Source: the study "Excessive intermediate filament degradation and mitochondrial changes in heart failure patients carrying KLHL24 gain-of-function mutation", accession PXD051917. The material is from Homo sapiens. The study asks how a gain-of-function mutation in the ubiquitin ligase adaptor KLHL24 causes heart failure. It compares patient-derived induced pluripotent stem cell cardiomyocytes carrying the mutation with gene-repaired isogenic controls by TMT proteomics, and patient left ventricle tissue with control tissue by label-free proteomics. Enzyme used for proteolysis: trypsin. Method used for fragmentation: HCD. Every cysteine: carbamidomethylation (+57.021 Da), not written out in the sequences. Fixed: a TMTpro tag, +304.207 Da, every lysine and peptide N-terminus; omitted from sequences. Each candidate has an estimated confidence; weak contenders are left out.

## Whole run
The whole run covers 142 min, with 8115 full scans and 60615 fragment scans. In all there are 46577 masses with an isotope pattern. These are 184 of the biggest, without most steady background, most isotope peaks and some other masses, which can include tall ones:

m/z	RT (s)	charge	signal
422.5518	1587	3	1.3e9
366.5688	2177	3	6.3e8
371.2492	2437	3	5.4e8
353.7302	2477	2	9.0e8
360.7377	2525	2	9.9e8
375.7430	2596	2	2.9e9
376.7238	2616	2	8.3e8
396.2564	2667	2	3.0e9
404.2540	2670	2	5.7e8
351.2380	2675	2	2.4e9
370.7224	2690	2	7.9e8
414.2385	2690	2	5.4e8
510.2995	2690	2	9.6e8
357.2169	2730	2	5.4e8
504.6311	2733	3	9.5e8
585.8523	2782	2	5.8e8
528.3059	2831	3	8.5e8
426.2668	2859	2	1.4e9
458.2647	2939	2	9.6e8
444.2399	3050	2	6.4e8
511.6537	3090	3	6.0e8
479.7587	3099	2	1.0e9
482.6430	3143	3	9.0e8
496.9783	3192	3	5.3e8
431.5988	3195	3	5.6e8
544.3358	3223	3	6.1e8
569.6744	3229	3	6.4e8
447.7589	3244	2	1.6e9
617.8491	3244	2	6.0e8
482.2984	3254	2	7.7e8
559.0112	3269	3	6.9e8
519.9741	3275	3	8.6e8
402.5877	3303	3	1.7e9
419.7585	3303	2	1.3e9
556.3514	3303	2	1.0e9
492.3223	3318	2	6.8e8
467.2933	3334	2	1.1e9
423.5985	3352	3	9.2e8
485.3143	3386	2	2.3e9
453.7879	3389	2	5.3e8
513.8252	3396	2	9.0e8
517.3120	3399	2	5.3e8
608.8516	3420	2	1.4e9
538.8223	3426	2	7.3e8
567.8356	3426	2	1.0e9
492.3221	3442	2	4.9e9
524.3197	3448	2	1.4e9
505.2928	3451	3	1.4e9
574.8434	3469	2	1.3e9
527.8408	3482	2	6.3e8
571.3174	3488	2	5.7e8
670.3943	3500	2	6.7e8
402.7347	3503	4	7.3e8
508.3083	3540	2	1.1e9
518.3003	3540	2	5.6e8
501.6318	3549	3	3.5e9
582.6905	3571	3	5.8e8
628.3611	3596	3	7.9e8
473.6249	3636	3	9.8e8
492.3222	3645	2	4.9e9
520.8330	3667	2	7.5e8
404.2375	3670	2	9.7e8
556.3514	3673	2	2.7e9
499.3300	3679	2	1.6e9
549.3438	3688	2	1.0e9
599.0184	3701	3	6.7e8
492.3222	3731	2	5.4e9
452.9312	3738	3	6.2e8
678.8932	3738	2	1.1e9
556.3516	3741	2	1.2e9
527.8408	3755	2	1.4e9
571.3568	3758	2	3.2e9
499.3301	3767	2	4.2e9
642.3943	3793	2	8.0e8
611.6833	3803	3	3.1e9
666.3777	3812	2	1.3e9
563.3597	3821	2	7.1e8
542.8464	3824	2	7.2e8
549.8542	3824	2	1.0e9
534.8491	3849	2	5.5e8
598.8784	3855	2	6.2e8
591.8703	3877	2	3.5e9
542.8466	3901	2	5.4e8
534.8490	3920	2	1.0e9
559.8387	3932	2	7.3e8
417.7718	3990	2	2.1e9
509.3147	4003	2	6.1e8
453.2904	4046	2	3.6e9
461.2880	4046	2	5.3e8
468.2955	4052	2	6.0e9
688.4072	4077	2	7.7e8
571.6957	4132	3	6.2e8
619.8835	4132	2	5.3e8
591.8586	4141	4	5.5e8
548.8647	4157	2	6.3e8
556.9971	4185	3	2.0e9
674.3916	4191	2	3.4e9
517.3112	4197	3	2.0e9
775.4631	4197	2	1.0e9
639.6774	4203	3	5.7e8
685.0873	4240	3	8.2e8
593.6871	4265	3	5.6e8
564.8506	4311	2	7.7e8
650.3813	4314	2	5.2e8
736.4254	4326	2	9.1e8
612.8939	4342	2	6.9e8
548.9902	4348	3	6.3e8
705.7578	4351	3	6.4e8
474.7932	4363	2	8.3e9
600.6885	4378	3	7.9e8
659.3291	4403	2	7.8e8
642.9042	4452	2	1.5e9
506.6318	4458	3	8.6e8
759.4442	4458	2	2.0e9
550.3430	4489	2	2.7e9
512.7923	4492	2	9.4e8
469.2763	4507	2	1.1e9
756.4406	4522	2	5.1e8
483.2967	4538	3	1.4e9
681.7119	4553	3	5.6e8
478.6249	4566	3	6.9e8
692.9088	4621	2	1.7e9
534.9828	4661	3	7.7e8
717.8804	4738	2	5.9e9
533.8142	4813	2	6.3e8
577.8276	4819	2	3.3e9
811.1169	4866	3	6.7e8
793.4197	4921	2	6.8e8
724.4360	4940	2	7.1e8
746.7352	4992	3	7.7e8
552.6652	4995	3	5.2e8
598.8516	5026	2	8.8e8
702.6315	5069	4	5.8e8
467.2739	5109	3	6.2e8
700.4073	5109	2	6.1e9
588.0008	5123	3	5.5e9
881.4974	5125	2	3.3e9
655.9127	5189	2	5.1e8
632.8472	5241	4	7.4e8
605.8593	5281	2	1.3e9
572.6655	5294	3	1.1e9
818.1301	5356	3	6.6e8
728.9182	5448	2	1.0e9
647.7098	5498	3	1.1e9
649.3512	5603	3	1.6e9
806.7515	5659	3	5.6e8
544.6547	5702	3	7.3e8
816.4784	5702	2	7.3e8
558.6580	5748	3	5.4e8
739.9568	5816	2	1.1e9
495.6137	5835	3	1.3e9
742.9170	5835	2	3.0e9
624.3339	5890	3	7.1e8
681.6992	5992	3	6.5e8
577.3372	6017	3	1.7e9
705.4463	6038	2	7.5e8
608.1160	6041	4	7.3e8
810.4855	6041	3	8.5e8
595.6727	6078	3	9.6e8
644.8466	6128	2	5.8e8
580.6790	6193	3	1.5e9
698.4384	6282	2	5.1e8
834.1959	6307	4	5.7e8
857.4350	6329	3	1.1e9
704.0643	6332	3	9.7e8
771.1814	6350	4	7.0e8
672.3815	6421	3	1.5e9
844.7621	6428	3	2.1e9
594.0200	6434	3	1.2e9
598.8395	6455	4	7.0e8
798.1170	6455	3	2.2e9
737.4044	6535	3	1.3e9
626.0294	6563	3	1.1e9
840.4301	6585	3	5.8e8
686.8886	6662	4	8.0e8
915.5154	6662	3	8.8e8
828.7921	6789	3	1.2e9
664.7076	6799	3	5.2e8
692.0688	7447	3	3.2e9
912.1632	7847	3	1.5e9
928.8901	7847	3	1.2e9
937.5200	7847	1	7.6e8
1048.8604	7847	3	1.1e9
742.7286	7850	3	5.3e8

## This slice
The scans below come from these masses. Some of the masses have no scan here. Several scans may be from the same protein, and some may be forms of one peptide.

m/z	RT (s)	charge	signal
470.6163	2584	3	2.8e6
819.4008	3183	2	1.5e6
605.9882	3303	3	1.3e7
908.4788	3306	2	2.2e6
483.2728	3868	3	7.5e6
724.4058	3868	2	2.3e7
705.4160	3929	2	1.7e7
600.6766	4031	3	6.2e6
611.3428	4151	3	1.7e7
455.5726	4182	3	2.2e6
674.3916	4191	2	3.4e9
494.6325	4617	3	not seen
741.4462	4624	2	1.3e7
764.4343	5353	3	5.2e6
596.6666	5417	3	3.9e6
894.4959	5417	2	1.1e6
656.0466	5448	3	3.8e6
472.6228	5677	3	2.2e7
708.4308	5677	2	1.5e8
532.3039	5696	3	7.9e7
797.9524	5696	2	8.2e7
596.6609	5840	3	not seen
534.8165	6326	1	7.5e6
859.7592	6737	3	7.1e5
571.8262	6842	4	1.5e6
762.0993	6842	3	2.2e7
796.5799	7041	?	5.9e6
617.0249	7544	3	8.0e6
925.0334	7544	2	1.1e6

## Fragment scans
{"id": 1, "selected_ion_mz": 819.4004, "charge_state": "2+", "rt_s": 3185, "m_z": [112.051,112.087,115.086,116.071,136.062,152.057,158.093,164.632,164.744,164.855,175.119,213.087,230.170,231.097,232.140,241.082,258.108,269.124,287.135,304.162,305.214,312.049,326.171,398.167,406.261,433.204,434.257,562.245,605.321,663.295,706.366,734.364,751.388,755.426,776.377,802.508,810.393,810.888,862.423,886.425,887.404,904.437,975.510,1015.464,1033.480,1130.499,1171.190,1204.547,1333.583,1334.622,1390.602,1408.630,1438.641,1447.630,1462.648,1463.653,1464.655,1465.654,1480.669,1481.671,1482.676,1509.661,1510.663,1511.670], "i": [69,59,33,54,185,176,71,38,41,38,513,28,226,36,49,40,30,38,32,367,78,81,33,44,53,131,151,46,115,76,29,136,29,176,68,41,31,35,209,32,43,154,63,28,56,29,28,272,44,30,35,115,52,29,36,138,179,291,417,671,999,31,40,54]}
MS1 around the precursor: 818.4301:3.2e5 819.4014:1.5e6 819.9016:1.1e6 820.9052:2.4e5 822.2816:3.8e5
Marked peaks: 175.119 -> y1, 304.162 -> y2, 433.204 -> y3, 562.245 -> y4, 663.295 -> y5, 776.377 -> y6, 904.437 -> y7, 1033.480 -> y8, 1204.547 -> y10, 434.257 -> b1, 605.321 -> b3, 734.364 -> b4, 862.423 -> b5, 975.510 -> b6, 158.093 -> y1-NH3, 287.135 -> y2-NH3, 886.425 -> y7-H2O, 887.404 -> y7-NH3, 1015.464 -> y8-H2O, 1130.499 -> y9-NH3, 406.261 -> a1, 706.366 -> a4, 810.393 -> precursor-H2O²⁺, 810.888 -> precursor-NH3²⁺, 112.087 -> immonium R-NH3, 305.214 -> whole tag
Plausible peptides:
1. EGNEQLTEEER - 99%
Source protein: ATPase family gene 2 protein homolog A (AFG2A, Q8NB90)

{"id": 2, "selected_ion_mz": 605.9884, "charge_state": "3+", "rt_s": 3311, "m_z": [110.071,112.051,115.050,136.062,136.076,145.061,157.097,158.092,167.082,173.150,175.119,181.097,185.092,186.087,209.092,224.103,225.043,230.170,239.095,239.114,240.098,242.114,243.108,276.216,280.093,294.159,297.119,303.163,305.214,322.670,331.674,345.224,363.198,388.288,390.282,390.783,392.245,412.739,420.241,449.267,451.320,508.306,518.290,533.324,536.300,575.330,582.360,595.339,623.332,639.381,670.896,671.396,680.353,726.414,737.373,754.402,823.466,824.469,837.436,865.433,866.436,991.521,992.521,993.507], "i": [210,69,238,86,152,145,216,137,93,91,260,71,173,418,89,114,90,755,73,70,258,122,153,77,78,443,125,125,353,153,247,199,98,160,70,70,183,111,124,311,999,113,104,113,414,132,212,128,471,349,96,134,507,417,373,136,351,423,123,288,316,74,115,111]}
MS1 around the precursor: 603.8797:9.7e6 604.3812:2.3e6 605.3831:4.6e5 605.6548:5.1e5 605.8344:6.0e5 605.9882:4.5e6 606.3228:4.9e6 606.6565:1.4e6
Marked peaks: 451.320 -> y1, 582.360 -> y2, 639.381 -> y3, 726.414 -> y4, 823.466 -> y5, 392.245 -> b1, 449.267 -> b2, 536.300 -> b3, 623.332 -> b4, 680.353 -> b5, 737.373 -> b6, 865.433 -> b7, 518.290 -> b3-H2O, 508.306 -> a3, 595.339 -> a4, 837.436 -> a7, 224.103 -> PSG-H2O internal, 242.114 -> PSG internal, 243.108 -> GGQ internal, 305.214 -> whole tag, 866.436 -> b7 isotope
Plausible peptides:
1. SGSSGGQQPSGMK - 99%
Source protein: MICOS complex subunit MIC25 (CHCHD6, Q9BRQ6)

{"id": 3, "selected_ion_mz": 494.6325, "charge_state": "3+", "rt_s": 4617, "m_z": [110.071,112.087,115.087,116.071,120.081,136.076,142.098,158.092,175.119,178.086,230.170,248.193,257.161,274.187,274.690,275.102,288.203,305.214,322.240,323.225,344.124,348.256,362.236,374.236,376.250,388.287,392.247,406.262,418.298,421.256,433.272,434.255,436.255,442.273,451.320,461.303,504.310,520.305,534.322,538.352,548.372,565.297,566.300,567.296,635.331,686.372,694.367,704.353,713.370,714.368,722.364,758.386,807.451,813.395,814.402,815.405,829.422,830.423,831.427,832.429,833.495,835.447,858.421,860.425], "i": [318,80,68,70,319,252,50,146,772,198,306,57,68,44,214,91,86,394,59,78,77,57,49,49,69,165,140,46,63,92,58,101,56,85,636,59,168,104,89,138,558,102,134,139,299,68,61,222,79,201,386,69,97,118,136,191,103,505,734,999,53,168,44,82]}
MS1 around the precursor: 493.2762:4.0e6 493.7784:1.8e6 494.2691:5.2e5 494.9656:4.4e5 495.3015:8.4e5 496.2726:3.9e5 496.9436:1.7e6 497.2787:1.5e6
Marked peaks: 451.320 -> y1, 548.372 -> y2, 274.690 -> y2²⁺, 392.247 -> b1, 520.305 -> b2, 635.331 -> b3, 722.364 -> b4, 835.447 -> b5, 704.353 -> b4-H2O, 694.367 -> a4, 807.451 -> a5, 305.214 -> whole tag
Plausible peptides:
1. SQDSLVPK - 99%
Source protein: Zinc finger protein 512B (ZNF512B, Q96KM6)

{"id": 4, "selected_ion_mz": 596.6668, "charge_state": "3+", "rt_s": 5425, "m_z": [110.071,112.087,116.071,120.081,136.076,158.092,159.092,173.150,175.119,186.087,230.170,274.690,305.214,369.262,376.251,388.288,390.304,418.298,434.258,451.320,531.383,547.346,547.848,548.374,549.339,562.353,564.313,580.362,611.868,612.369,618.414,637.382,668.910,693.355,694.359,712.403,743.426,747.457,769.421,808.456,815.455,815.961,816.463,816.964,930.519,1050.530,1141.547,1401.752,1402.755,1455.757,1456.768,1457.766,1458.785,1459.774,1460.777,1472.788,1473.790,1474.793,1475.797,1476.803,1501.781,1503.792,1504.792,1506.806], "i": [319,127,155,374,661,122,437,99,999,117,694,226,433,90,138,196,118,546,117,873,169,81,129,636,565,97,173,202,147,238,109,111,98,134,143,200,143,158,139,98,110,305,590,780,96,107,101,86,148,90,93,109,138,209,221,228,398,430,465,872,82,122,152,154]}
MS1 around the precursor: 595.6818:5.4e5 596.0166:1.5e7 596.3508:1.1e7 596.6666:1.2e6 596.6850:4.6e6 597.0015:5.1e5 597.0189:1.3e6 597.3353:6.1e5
Marked peaks: 451.320 -> y1, 548.374 -> y2, 274.690 -> y2²⁺, 418.298 -> b1, 549.339 -> b2, 712.403 -> b3, 769.421 -> b4, 1141.547 -> b7, 390.304 -> a1, 136.076 -> immonium Y, 305.214 -> whole tag
Plausible peptides:
1. LMYGQEDVPK - 99%
Source protein: Large ribosomal subunit protein mL45 (MRPL45, Q9BRJ2)

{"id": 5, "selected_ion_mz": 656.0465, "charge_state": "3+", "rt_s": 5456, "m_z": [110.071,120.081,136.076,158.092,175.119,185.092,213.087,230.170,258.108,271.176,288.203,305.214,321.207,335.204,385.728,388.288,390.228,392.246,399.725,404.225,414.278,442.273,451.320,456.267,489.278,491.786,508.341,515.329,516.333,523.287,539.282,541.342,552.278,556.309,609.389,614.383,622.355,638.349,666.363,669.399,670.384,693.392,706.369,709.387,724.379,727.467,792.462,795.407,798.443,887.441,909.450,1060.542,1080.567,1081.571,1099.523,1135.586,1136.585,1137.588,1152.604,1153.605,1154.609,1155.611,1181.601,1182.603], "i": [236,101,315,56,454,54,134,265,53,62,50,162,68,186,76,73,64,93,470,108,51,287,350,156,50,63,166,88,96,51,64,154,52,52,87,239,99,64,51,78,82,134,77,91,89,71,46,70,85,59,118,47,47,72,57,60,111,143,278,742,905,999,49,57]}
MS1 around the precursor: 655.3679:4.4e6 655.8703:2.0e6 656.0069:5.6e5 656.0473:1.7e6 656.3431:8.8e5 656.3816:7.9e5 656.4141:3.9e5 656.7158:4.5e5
Marked peaks: 451.320 -> y1, 614.383 -> y2, 727.467 -> y3, 442.273 -> b1, 541.342 -> b2, 271.176 -> b2²⁺, 669.399 -> b3, 335.204 -> b3²⁺, 798.443 -> b4, 399.725 -> b4²⁺, 456.267 -> b5²⁺, 491.786 -> b6²⁺, 556.309 -> b7²⁺, 414.278 -> a1, 110.071 -> immonium H, 136.076 -> immonium Y, 305.214 -> whole tag
Plausible peptides:
1. HVQELAEQLYK - 99%
Source protein: Myotubularin-related protein 5 (SBF1, O95248)

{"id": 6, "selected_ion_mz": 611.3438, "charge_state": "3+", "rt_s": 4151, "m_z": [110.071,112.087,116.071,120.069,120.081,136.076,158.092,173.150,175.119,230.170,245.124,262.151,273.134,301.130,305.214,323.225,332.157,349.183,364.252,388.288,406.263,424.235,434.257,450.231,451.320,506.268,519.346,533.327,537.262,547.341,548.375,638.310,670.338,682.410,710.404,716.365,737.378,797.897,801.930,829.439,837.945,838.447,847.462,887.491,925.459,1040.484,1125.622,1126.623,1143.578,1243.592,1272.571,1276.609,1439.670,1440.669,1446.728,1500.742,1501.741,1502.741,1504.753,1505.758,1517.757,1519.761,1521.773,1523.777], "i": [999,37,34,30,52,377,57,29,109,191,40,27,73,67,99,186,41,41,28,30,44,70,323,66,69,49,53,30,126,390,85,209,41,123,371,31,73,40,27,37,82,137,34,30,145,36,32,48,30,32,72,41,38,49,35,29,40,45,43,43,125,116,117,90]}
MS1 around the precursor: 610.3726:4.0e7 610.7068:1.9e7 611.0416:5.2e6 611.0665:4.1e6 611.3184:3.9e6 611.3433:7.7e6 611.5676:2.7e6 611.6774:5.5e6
Marked peaks: 451.320 -> y1, 1143.578 -> y7, 533.327 -> b2, 887.491 -> b5-NH3, 112.087 -> immonium R-NH3, 120.081 -> immonium F, 305.214 -> whole tag
Plausible peptides:
1. IDRTNFSNEK - 90%
Source protein: Acylphosphatase-2 (ACYP2, P14621)

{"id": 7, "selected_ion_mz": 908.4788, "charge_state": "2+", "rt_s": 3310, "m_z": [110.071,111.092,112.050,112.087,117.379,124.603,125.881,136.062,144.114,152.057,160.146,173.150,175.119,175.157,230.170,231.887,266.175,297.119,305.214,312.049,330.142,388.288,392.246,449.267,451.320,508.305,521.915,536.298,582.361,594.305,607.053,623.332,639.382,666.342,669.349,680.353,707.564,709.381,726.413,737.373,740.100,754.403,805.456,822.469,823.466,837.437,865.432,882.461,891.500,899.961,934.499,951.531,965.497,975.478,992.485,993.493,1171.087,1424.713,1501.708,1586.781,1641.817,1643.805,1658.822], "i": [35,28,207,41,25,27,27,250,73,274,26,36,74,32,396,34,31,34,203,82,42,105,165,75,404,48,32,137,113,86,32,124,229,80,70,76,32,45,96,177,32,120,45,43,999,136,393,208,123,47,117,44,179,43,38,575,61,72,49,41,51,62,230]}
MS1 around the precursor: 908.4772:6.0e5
Same neutral mass as scan 2, at another charge and at about the same time. Recurring here: scan 2's b5, b6, b7, y1, y2, y3, y4 and y5.
Marked peaks: 451.320 -> y1, 582.361 -> y2, 639.382 -> y3, 726.413 -> y4, 823.466 -> y5, 951.531 -> y6, 1424.713 -> y12, 392.246 -> b1, 449.267 -> b2, 536.298 -> b3, 623.332 -> b4, 680.353 -> b5, 737.373 -> b6, 865.432 -> b7, 993.493 -> b8, 709.381 -> y4-NH3, 805.456 -> y5-H2O, 934.499 -> y6-NH3, 975.478 -> b8-H2O, 508.305 -> a3, 837.437 -> a7, 965.497 -> a8, 899.961 -> precursor-NH3²⁺, 330.142 -> SGGQ internal, 305.214 -> whole tag
Plausible peptides:
1. SGSSGGQQPSGMK - 99%
Source protein: MICOS complex subunit MIC25 (CHCHD6, Q9BRQ6)

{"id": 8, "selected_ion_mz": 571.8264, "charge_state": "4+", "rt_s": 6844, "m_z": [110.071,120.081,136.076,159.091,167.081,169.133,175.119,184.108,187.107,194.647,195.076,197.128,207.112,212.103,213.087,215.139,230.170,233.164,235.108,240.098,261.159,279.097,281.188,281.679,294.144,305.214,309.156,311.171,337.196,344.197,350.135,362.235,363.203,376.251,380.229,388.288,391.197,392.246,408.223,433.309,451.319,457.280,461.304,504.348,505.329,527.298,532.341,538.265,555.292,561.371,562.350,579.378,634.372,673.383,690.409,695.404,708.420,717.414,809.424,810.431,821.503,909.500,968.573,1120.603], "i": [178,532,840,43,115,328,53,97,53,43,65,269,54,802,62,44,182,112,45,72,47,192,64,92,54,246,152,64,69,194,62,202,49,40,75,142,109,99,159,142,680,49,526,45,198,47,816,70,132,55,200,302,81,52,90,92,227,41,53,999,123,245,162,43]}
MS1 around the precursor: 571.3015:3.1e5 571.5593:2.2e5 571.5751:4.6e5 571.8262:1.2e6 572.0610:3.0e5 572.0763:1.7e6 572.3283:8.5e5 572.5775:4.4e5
Marked peaks: 451.319 -> y1, 579.378 -> y2, 708.420 -> y3, 821.503 -> y4, 968.573 -> y5, 362.235 -> b1, 461.304 -> b2, 532.341 -> b3, 695.404 -> b4, 810.431 -> b5, 909.500 -> b6, 1120.603 -> b8, 561.371 -> y2-H2O, 562.350 -> y2-NH3, 281.679 -> y2-NH3²⁺, 690.409 -> y3-H2O, 433.309 -> a2, 504.348 -> a3, 169.133 -> VP-CO internal, 184.108 -> PN-CO internal, 197.128 -> VP internal, 207.112 -> AY-CO internal, 212.103 -> PN internal, 233.164 -> FL-CO internal, 235.108 -> AY internal, 261.159 -> FL internal, 279.097 -> YD internal, 309.156 -> PNP internal, 311.171 -> VPN internal, 344.197 -> PVF internal, 350.135 -> AYD internal, 408.223 -> VPNP internal, 457.280 -> PVFL internal, 555.292 -> PNPVF internal, 120.081 -> immonium F, 136.076 -> immonium Y, 305.214 -> whole tag
Plausible peptides:
1. GVAYDVPNPVFLEQK - 99%
Source protein: Lanosterol 14-alpha demethylase (CYP51A1, Q16850)

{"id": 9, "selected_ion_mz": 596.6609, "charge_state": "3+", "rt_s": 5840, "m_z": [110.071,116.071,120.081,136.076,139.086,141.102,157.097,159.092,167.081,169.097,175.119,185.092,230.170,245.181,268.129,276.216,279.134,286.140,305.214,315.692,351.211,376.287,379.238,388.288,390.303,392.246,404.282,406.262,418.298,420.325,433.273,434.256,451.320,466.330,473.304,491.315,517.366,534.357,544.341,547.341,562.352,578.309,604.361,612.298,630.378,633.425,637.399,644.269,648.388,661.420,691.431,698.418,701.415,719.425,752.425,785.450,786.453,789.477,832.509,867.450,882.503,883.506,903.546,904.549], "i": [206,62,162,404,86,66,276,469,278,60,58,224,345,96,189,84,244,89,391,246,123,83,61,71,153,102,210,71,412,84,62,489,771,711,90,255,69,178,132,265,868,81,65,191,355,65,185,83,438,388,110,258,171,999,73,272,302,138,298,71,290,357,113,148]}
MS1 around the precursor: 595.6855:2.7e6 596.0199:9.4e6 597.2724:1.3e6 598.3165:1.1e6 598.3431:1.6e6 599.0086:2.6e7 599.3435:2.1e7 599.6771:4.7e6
Marked peaks: none
Plausible peptides: no reliable match

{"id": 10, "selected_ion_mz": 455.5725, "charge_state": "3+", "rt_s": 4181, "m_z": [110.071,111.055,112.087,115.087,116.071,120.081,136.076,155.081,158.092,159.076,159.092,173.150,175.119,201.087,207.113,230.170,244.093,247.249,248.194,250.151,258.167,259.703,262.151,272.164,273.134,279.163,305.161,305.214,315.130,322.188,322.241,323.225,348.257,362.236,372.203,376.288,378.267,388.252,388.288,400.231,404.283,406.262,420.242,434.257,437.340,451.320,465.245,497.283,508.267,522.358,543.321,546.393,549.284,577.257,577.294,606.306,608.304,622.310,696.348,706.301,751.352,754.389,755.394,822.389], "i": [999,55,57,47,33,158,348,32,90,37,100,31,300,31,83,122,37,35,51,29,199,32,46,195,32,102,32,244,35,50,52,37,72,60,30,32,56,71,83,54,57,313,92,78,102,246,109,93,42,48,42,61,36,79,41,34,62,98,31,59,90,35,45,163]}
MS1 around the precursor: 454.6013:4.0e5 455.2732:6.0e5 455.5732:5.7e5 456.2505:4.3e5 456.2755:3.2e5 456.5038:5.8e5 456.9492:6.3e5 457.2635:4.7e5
Marked peaks: 175.119 -> y1, 322.188 -> y2, 508.267 -> y3, 622.310 -> y4, 751.352 -> y5, 822.389 -> y6, 406.262 -> b1, 543.321 -> b2, 272.164 -> b2²⁺, 372.203 -> b4²⁺, 158.092 -> y1-NH3, 305.161 -> y2-NH3, 378.267 -> a1, 201.087 -> AE internal, 244.093 -> EN internal, 315.130 -> AEN internal, 110.071 -> immonium H, 112.087 -> immonium R-NH3, 120.081 -> immonium F, 159.092 -> immonium W, 305.214 -> whole tag
Plausible peptides:
1. THAENWFR - 99%
Source protein: Zinc finger protein 512B (ZNF512B, Q96KM6)

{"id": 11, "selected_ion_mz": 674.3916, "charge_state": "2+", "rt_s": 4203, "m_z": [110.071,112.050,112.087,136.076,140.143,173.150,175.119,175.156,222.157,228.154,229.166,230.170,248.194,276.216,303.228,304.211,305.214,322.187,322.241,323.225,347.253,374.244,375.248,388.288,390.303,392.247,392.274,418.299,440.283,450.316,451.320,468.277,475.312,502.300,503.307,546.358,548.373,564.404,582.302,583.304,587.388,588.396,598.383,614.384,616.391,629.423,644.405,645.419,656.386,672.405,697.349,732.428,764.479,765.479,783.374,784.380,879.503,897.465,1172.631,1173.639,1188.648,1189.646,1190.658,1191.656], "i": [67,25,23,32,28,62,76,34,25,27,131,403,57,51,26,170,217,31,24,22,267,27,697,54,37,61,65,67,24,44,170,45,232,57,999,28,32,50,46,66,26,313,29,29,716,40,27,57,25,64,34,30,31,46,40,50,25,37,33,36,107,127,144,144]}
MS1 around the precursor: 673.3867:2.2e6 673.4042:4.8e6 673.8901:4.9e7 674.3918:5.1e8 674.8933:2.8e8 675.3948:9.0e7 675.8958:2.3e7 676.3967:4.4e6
Marked peaks: none
Plausible peptides: no peptide assigned

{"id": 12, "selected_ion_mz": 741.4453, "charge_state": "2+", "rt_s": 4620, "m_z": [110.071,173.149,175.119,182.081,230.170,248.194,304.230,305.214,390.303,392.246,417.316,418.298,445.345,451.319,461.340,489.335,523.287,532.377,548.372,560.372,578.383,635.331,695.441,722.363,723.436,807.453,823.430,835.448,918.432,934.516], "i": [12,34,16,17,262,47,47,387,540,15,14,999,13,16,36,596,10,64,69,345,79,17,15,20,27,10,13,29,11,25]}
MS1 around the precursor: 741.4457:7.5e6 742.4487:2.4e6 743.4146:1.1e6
Same neutral mass as scan 3, in a different charge state and at about the same time. Shared peaks include that scan's b1, b3, b4, b5, y1 and y2.
Marked peaks: 451.319 -> y1, 548.372 -> y2, 392.246 -> b1, 635.331 -> b3, 722.363 -> b4, 835.448 -> b5, 934.516 -> b6, 807.453 -> a5, 305.214 -> whole tag
Plausible peptides:
1. SQDSLVPK - 90%
Source protein: Zinc finger protein 512B (ZNF512B, Q96KM6)

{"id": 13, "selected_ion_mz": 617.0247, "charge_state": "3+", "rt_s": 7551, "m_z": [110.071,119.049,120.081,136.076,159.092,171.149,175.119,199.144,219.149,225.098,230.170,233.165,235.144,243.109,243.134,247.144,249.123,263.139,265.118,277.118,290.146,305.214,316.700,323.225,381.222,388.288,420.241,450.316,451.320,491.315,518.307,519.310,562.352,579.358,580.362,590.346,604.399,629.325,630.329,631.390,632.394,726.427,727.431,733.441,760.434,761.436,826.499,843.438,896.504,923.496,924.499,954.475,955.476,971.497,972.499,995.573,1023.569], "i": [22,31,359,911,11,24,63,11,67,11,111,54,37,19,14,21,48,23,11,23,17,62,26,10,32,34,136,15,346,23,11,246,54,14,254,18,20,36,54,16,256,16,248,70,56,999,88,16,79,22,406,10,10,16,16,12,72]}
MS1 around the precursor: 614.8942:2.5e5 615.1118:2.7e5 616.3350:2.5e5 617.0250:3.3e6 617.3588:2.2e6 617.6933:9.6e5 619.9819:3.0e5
Marked peaks: 451.320 -> y1, 580.362 -> y2, 727.431 -> y3, 826.499 -> y4, 420.241 -> b1, 519.310 -> b2, 632.394 -> b3, 761.436 -> b4, 924.499 -> b5, 1023.569 -> b6, 562.352 -> y2-H2O, 491.315 -> a2, 604.399 -> a3, 733.441 -> a4, 896.504 -> a5, 995.573 -> a6, 171.149 -> VV-CO internal, 199.144 -> VV internal, 219.149 -> VF-CO internal, 235.144 -> YV-CO internal, 243.134 -> LE internal, 247.144 -> VF internal, 249.123 -> FE-CO internal, 263.139 -> YV internal, 277.118 -> FE internal, 120.081 -> immonium F, 136.076 -> immonium Y, 305.214 -> whole tag
Plausible peptides:
1. DVLEYVVFEK - 99%
Source protein: Large ribosomal subunit protein mL45 (MRPL45, Q9BRJ2)

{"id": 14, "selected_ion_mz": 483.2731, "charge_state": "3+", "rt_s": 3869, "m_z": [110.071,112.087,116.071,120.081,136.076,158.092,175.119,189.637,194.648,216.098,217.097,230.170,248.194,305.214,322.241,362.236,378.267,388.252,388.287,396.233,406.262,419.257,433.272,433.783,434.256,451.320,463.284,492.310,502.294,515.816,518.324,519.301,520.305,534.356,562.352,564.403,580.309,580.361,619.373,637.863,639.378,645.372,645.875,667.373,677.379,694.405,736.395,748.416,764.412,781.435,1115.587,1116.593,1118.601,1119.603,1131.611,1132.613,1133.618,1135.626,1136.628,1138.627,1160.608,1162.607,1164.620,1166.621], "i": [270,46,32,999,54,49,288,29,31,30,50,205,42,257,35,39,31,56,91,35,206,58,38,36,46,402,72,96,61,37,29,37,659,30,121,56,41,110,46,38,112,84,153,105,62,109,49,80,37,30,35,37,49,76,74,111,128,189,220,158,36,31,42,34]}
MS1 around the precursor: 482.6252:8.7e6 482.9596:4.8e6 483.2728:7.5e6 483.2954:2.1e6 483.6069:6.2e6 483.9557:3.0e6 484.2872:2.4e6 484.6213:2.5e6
Marked peaks: 451.320 -> y1, 580.361 -> y2, 694.405 -> y3, 781.435 -> y4, 406.262 -> b1, 520.305 -> b2, 667.373 -> b3, 562.352 -> y2-H2O, 677.379 -> y3-NH3, 764.412 -> y4-NH3, 502.294 -> b2-H2O, 736.395 -> b4-H2O, 378.267 -> a1, 492.310 -> a2, 639.378 -> a3, 120.081 -> immonium F, 305.214 -> whole tag
Plausible peptides:
1. TNFSNEK - 99%
Source protein: Acylphosphatase-2 (ACYP2, P14621)

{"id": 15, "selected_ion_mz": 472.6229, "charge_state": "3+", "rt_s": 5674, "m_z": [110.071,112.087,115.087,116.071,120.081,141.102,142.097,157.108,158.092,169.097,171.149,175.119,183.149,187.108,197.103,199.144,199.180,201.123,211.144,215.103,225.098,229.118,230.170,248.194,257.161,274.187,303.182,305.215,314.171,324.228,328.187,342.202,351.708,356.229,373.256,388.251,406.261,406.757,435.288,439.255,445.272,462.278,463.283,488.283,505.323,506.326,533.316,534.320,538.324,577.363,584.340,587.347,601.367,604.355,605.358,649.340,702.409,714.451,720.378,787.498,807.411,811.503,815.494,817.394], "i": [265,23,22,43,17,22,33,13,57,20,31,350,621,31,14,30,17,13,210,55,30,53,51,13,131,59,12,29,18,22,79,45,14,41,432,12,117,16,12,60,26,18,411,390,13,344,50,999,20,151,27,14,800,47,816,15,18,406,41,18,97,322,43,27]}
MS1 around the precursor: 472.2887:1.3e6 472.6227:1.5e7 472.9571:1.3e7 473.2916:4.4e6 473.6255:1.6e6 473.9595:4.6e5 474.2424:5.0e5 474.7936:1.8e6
Marked peaks: 175.119 -> y1, 274.187 -> y2, 373.256 -> y3, 488.283 -> y4, 601.367 -> y5, 714.451 -> y6, 811.503 -> y7, 406.261 -> b1, 463.283 -> b2, 534.320 -> b3, 605.358 -> b4, 702.409 -> b5, 815.494 -> b6, 157.108 -> y1-H2O, 158.092 -> y1-NH3, 257.161 -> y2-NH3, 356.229 -> y3-NH3, 584.340 -> y5-NH3, 445.272 -> b2-H2O, 587.347 -> b4-H2O, 435.288 -> a2, 506.326 -> a3, 577.363 -> a4, 787.498 -> a6, 141.102 -> AP-CO internal, 169.097 -> AP internal, 171.149 -> VV-CO internal, 183.149 -> PI-CO internal, 187.108 -> DV-CO internal, 199.144 -> VV internal, 201.123 -> ID-CO internal, 211.144 -> PI internal, 215.103 -> DV internal, 229.118 -> ID internal, 314.171 -> DVV internal, 324.228 -> PII internal, 328.187 -> IDV internal, 342.202 -> IID internal, 439.255 -> PIID internal, 538.324 -> PIIDV internal, 112.087 -> immonium R-NH3, 305.215 -> whole tag
Plausible peptides:
1. TGAAPIIDVVR - 99%
Source protein: Large ribosomal subunit protein uL15 (RPL27A, P46776)

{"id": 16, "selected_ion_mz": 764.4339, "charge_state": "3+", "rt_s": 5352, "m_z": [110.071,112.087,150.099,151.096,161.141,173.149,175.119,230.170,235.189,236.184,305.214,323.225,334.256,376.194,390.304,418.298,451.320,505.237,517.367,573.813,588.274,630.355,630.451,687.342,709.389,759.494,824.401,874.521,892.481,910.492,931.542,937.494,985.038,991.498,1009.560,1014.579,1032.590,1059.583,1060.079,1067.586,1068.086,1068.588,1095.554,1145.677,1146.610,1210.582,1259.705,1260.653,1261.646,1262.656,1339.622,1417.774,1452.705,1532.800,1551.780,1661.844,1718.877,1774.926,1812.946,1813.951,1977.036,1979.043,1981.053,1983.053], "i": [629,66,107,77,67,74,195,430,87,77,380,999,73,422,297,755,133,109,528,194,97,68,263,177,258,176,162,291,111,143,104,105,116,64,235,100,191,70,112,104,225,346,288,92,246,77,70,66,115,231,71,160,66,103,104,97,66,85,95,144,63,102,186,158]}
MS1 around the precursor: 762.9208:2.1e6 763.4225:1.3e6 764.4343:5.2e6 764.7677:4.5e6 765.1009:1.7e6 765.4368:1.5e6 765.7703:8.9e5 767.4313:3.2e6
Marked peaks: none
Plausible peptides: unknown

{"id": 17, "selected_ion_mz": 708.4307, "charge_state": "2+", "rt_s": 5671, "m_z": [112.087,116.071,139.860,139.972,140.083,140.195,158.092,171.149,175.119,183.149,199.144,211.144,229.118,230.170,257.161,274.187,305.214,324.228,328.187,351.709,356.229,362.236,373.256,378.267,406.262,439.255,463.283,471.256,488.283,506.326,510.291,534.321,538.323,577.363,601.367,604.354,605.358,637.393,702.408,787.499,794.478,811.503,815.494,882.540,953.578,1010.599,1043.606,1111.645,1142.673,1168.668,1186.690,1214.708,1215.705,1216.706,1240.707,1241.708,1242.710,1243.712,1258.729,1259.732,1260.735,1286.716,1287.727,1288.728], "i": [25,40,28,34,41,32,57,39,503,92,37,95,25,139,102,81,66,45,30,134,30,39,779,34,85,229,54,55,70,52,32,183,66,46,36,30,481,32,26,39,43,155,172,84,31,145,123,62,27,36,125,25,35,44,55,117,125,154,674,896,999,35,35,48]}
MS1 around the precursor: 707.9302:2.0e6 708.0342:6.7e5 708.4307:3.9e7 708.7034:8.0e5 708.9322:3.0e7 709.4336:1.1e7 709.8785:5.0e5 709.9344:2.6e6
The same neutral mass as scan 15, at another charge and at about the same time. Shared peaks include that scan's b5, b6, y1, y2, y3, y4, y5 and y7.
Marked peaks: 175.119 -> y1, 274.187 -> y2, 373.256 -> y3, 488.283 -> y4, 601.367 -> y5, 811.503 -> y7, 882.540 -> y8, 953.578 -> y9, 1010.599 -> y10, 406.262 -> b1, 463.283 -> b2, 534.321 -> b3, 605.358 -> b4, 702.408 -> b5, 815.494 -> b6, 1043.606 -> b8, 1142.673 -> b9, 158.092 -> y1-NH3, 257.161 -> y2-NH3, 356.229 -> y3-NH3, 471.256 -> y4-NH3, 794.478 -> y7-NH3, 378.267 -> a1, 506.326 -> a3, 577.363 -> a4, 787.499 -> a6, 171.149 -> VV-CO internal, 183.149 -> PI-CO internal, 199.144 -> VV internal, 211.144 -> PI internal, 229.118 -> ID internal, 324.228 -> PII internal, 328.187 -> IDV internal, 439.255 -> PIID internal, 538.323 -> PIIDV internal, 637.393 -> PIIDVV internal, 112.087 -> immonium R-NH3, 305.214 -> whole tag
Plausible peptides:
1. TGAAPIIDVVR - 99%
Source protein: Large ribosomal subunit protein uL15 (RPL27A, P46776)

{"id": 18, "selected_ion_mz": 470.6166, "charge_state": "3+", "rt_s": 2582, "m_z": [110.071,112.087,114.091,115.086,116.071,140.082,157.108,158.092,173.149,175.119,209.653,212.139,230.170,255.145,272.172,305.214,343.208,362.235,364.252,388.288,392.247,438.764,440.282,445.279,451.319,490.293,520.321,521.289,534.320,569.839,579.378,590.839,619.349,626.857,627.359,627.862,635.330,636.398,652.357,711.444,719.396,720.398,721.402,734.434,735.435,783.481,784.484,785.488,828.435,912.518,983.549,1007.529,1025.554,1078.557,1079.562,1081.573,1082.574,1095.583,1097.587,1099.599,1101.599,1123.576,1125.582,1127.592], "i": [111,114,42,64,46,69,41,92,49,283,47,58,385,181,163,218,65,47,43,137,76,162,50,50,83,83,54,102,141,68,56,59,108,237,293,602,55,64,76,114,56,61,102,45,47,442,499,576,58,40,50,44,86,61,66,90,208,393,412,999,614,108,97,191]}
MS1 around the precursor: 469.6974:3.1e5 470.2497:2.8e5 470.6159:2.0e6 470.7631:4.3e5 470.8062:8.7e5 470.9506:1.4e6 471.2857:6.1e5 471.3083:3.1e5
Marked peaks: 175.119 -> y1, 272.172 -> y2, 343.208 -> y3, 445.279 -> y5²⁺, 392.247 -> b1, 521.289 -> b2, 635.330 -> b3, 534.320 -> b4²⁺, 569.839 -> b5²⁺, 157.108 -> y1-H2O, 158.092 -> y1-NH3, 255.145 -> y2-NH3, 364.252 -> a1, 112.087 -> immonium R-NH3, 305.214 -> whole tag
Plausible peptides:
1. SENKAPR - 90%
Source protein: Zinc finger protein 512B (ZNF512B, Q96KM6)

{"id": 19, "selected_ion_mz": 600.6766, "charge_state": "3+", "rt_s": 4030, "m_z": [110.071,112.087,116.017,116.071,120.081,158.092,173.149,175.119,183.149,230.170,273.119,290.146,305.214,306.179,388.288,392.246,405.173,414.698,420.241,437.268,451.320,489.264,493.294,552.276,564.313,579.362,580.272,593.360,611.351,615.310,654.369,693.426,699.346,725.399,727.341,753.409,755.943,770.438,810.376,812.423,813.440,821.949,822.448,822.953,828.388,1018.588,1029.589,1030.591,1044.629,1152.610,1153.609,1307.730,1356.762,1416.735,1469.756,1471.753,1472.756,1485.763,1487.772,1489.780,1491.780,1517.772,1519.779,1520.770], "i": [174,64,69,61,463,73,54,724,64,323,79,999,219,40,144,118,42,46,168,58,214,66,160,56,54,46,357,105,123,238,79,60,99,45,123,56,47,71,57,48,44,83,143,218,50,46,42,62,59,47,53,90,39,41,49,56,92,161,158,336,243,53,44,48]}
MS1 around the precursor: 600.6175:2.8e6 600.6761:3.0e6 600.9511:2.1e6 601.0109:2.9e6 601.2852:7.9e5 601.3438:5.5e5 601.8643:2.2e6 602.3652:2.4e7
Marked peaks: 175.119 -> y1, 290.146 -> y2, 405.173 -> y3, 615.310 -> y5, 1307.730 -> y8, 654.369 -> y8²⁺, 392.246 -> b1, 493.294 -> b2, 753.409 -> b4, 593.360 -> b5²⁺, 755.943 -> b8²⁺, 158.092 -> y1-NH3, 273.119 -> y2-NH3, 1030.591 -> y6-NH3, 693.426 -> PYK internal, 1018.588 -> PYKPID internal, 112.087 -> immonium R-NH3, 305.214 -> whole tag
Plausible peptides:
1. STPYKPIDDR - 99%
Source protein: ATPase family gene 2 protein homolog A (AFG2A, Q8NB90)
Likely co-fragmented peptide: DCFTCSNCK/3 at m/z 600.62, with 451.320 -> y1, 580.272 -> b2, 611.351 -> y2, 725.399 -> y3, 727.341 -> b3, 812.423 -> y4, 828.388 -> b4

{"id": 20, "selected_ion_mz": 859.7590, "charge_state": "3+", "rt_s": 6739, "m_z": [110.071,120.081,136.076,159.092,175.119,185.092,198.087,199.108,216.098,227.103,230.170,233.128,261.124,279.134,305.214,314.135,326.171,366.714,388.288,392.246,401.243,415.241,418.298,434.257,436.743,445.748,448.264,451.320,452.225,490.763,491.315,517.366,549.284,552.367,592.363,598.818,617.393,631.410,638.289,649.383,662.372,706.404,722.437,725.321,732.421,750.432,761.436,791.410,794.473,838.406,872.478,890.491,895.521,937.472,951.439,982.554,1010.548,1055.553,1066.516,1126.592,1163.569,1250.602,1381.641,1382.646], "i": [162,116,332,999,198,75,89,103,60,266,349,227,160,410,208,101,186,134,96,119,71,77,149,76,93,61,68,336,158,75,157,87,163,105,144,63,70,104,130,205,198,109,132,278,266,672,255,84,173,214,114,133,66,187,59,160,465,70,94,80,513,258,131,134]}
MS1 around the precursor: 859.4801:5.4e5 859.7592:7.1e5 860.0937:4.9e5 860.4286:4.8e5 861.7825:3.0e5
Marked peaks: 175.119 -> y1, 452.225 -> y4, 638.289 -> y6, 725.321 -> y7, 838.406 -> y8, 937.472 -> y9, 1066.516 -> y10, 1163.569 -> y11, 1250.602 -> y12, 1381.641 -> y13, 392.246 -> b1, 491.315 -> b2, 592.363 -> b3, 649.383 -> b4, 750.432 -> b5, 1010.548 -> b7, 732.421 -> b5-H2O, 722.437 -> a5, 982.554 -> a7, 185.092 -> SP internal, 199.108 -> TP internal, 227.103 -> PE internal, 233.128 -> PY-CO internal, 261.124 -> PY internal, 314.135 -> SPE internal, 326.171 -> PEV internal, 136.076 -> immonium Y, 159.092 -> immonium W, 305.214 -> whole tag, 1382.646 -> y13 isotope
Plausible peptides:
1. SVTGTPYWMSPEVISGEGYGR - 99%
Source protein: Mitogen-activated protein kinase kinase kinase 2 (MAP3K2, Q9Y2U5) (or a close relative)

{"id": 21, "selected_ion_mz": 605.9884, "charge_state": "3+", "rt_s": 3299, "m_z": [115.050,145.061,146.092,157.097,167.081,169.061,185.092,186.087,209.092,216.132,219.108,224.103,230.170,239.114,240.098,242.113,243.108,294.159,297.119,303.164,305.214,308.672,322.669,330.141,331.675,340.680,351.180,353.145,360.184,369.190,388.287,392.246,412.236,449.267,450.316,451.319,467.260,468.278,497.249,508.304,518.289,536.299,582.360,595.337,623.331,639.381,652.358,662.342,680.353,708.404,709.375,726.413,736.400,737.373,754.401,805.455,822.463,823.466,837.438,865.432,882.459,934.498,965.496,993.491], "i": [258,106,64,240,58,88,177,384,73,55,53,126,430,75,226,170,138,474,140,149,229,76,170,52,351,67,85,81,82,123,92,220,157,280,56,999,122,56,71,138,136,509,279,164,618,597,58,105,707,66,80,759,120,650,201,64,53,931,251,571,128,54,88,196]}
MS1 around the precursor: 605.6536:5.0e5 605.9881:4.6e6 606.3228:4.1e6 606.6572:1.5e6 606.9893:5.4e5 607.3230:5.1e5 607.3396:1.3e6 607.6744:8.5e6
The same precursor as scan 2 and at about the same time. Recurring here: that scan's b5, b6, b7, y1, y2, y3, y4 and y5.
Marked peaks: 451.319 -> y1, 582.360 -> y2, 639.381 -> y3, 726.413 -> y4, 823.466 -> y5, 412.236 -> y5²⁺, 392.246 -> b1, 449.267 -> b2, 536.299 -> b3, 623.331 -> b4, 680.353 -> b5, 737.373 -> b6, 865.432 -> b7, 993.491 -> b8, 708.404 -> y4-H2O, 805.455 -> y5-H2O, 934.498 -> y6-NH3, 467.260 -> y6-H2O²⁺, 518.289 -> b3-H2O, 662.342 -> b5-H2O, 508.304 -> a3, 595.337 -> a4, 652.358 -> a5, 709.375 -> a6, 837.438 -> a7, 965.496 -> a8, 115.050 -> GG internal, 145.061 -> GS internal, 157.097 -> PS-CO internal, 167.081 -> PS-H2O internal, 185.092 -> PS internal, 186.087 -> GQ internal, 224.103 -> PSG-H2O internal, 242.113 -> PSG internal, 243.108 -> GGQ internal, 330.141 -> SGGQ internal, 305.214 -> whole tag
Plausible peptides:
1. SGSSGGQQPSGMK - 99%
Source protein: MICOS complex subunit MIC25 (CHCHD6, Q9BRQ6)

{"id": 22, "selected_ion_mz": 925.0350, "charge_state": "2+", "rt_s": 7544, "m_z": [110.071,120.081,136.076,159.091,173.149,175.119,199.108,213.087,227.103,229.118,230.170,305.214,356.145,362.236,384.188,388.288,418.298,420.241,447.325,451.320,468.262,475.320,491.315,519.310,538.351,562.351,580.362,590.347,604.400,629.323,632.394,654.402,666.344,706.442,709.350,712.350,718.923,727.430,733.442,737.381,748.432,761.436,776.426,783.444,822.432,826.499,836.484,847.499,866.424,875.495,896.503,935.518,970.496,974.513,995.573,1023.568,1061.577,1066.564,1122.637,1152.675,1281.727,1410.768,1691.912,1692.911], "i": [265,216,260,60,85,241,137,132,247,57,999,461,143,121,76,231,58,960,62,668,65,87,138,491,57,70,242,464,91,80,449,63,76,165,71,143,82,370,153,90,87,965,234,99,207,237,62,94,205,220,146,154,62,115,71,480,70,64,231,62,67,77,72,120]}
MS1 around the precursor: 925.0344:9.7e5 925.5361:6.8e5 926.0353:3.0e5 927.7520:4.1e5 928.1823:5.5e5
The same neutral mass as scan 13, at another charge and at about the same time. Shared peaks include scan 13's b2, b3, b4, b6, y1, y2, y3 and y4.
Marked peaks: 451.320 -> y1, 580.362 -> y2, 727.430 -> y3, 826.499 -> y4, 420.241 -> b1, 519.310 -> b2, 632.394 -> b3, 761.436 -> b4, 1023.568 -> b6, 1122.637 -> b7, 562.351 -> y2-H2O, 491.315 -> a2, 604.400 -> a3, 733.442 -> a4, 995.573 -> a6, 120.081 -> immonium F, 136.076 -> immonium Y, 305.214 -> whole tag
Plausible peptides:
1. DVLEYVVFEK - 99%
Source protein: Large ribosomal subunit protein mL45 (MRPL45, Q9BRJ2)

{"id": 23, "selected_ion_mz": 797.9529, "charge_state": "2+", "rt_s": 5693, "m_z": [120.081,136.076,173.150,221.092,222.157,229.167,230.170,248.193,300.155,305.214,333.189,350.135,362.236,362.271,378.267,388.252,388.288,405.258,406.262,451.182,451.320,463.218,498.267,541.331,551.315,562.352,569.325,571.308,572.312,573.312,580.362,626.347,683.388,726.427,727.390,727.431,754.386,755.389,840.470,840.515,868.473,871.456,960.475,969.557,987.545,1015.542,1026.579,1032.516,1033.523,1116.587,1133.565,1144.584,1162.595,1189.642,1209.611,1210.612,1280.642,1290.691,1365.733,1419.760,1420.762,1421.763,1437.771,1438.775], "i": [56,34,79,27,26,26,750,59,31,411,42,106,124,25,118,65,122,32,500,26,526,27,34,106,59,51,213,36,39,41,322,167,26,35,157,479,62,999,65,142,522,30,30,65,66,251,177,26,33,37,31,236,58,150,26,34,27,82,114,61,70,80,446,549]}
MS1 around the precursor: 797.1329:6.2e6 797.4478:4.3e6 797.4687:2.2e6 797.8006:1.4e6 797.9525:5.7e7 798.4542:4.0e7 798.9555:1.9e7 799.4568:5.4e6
Marked peaks: 451.320 -> y1, 580.362 -> y2, 727.431 -> y3, 840.515 -> y4, 969.557 -> y5, 1026.579 -> y6, 1189.642 -> y7, 406.262 -> b1, 569.325 -> b2, 626.347 -> b3, 755.389 -> b4, 868.473 -> b5, 1015.542 -> b6, 1144.584 -> b7, 562.352 -> y2-H2O, 551.315 -> b2-H2O, 378.267 -> a1, 541.331 -> a2, 727.390 -> a4, 987.545 -> a6, 1116.587 -> a7, 221.092 -> YG internal, 300.155 -> GEI internal, 350.135 -> YGE internal, 463.218 -> YGEI internal, 120.081 -> immonium F, 136.076 -> immonium Y, 305.214 -> whole tag
Plausible peptides:
1. TYGEIFEK - 99%
Source protein: NADH dehydrogenase [ubiquinone] 1 subunit C2 (NDUFC2, O95298)

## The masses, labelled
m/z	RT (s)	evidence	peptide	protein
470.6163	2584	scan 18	SENKAPR	ZNF512B
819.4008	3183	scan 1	EGNEQLTEEER	AFG2A
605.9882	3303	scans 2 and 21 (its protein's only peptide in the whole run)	SGSSGGQQPSGMK	CHCHD6 (rests on one peptide)
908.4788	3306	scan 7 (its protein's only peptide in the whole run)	SGSSGGQQPSGMK	CHCHD6 (rests on one peptide)
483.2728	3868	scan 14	TNFSNEK	ACYP2
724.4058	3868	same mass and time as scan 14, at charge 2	TNFSNEK	ACYP2
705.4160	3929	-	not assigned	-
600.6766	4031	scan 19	STPYKPIDDR	AFG2A
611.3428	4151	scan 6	IDRTNFSNEK	ACYP2
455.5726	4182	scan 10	THAENWFR	ZNF512B
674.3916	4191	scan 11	not assigned	-
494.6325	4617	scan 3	SQDSLVPK	ZNF512B
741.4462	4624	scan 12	SQDSLVPK	ZNF512B
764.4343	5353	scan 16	not assigned	-
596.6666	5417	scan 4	LMYGQEDVPK	MRPL45
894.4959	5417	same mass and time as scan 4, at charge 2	LMYGQEDVPK	MRPL45
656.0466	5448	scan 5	HVQELAEQLYK	SBF1
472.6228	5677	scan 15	TGAAPIIDVVR	RPL27A
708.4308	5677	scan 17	TGAAPIIDVVR	RPL27A
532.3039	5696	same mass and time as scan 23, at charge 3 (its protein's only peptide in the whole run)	TYGEIFEK	NDUFC2 (rests on one peptide)
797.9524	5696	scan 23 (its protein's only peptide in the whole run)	TYGEIFEK	NDUFC2 (rests on one peptide)
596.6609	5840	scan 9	not assigned	-
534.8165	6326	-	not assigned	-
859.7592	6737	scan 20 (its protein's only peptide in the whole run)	SVTGTPYWMSPEVISGEGYGR	MAP3K2 (or a close relative) (rests on one peptide)
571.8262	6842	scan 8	GVAYDVPNPVFLEQK	CYP51A1
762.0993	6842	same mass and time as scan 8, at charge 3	GVAYDVPNPVFLEQK	CYP51A1
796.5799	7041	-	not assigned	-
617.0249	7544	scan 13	DVLEYVVFEK	MRPL45
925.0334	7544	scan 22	DVLEYVVFEK	MRPL45

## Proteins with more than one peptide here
- Scans 1 and 19: 2 peptides of ATPase family gene 2 protein homolog A (AFG2A, Q8NB90). These scans cover residues 250-259 and 298-308 of its 893 residues.
- Scans 3, 10, 12 and 18: 3 peptides of Zinc finger protein 512B (ZNF512B, Q96KM6). These scans cover residues 329-335, 806-813 and 824-831 of its 892 residues.
- Scans 4, 13 and 22: 2 peptides of Large ribosomal subunit protein mL45 (MRPL45, Q9BRJ2). These scans cover residues 231-250 of its 306 residues.
- Scans 6 and 14: 2 peptides of Acylphosphatase-2 (ACYP2, P14621). These scans cover residues 76-85 of its 99 residues.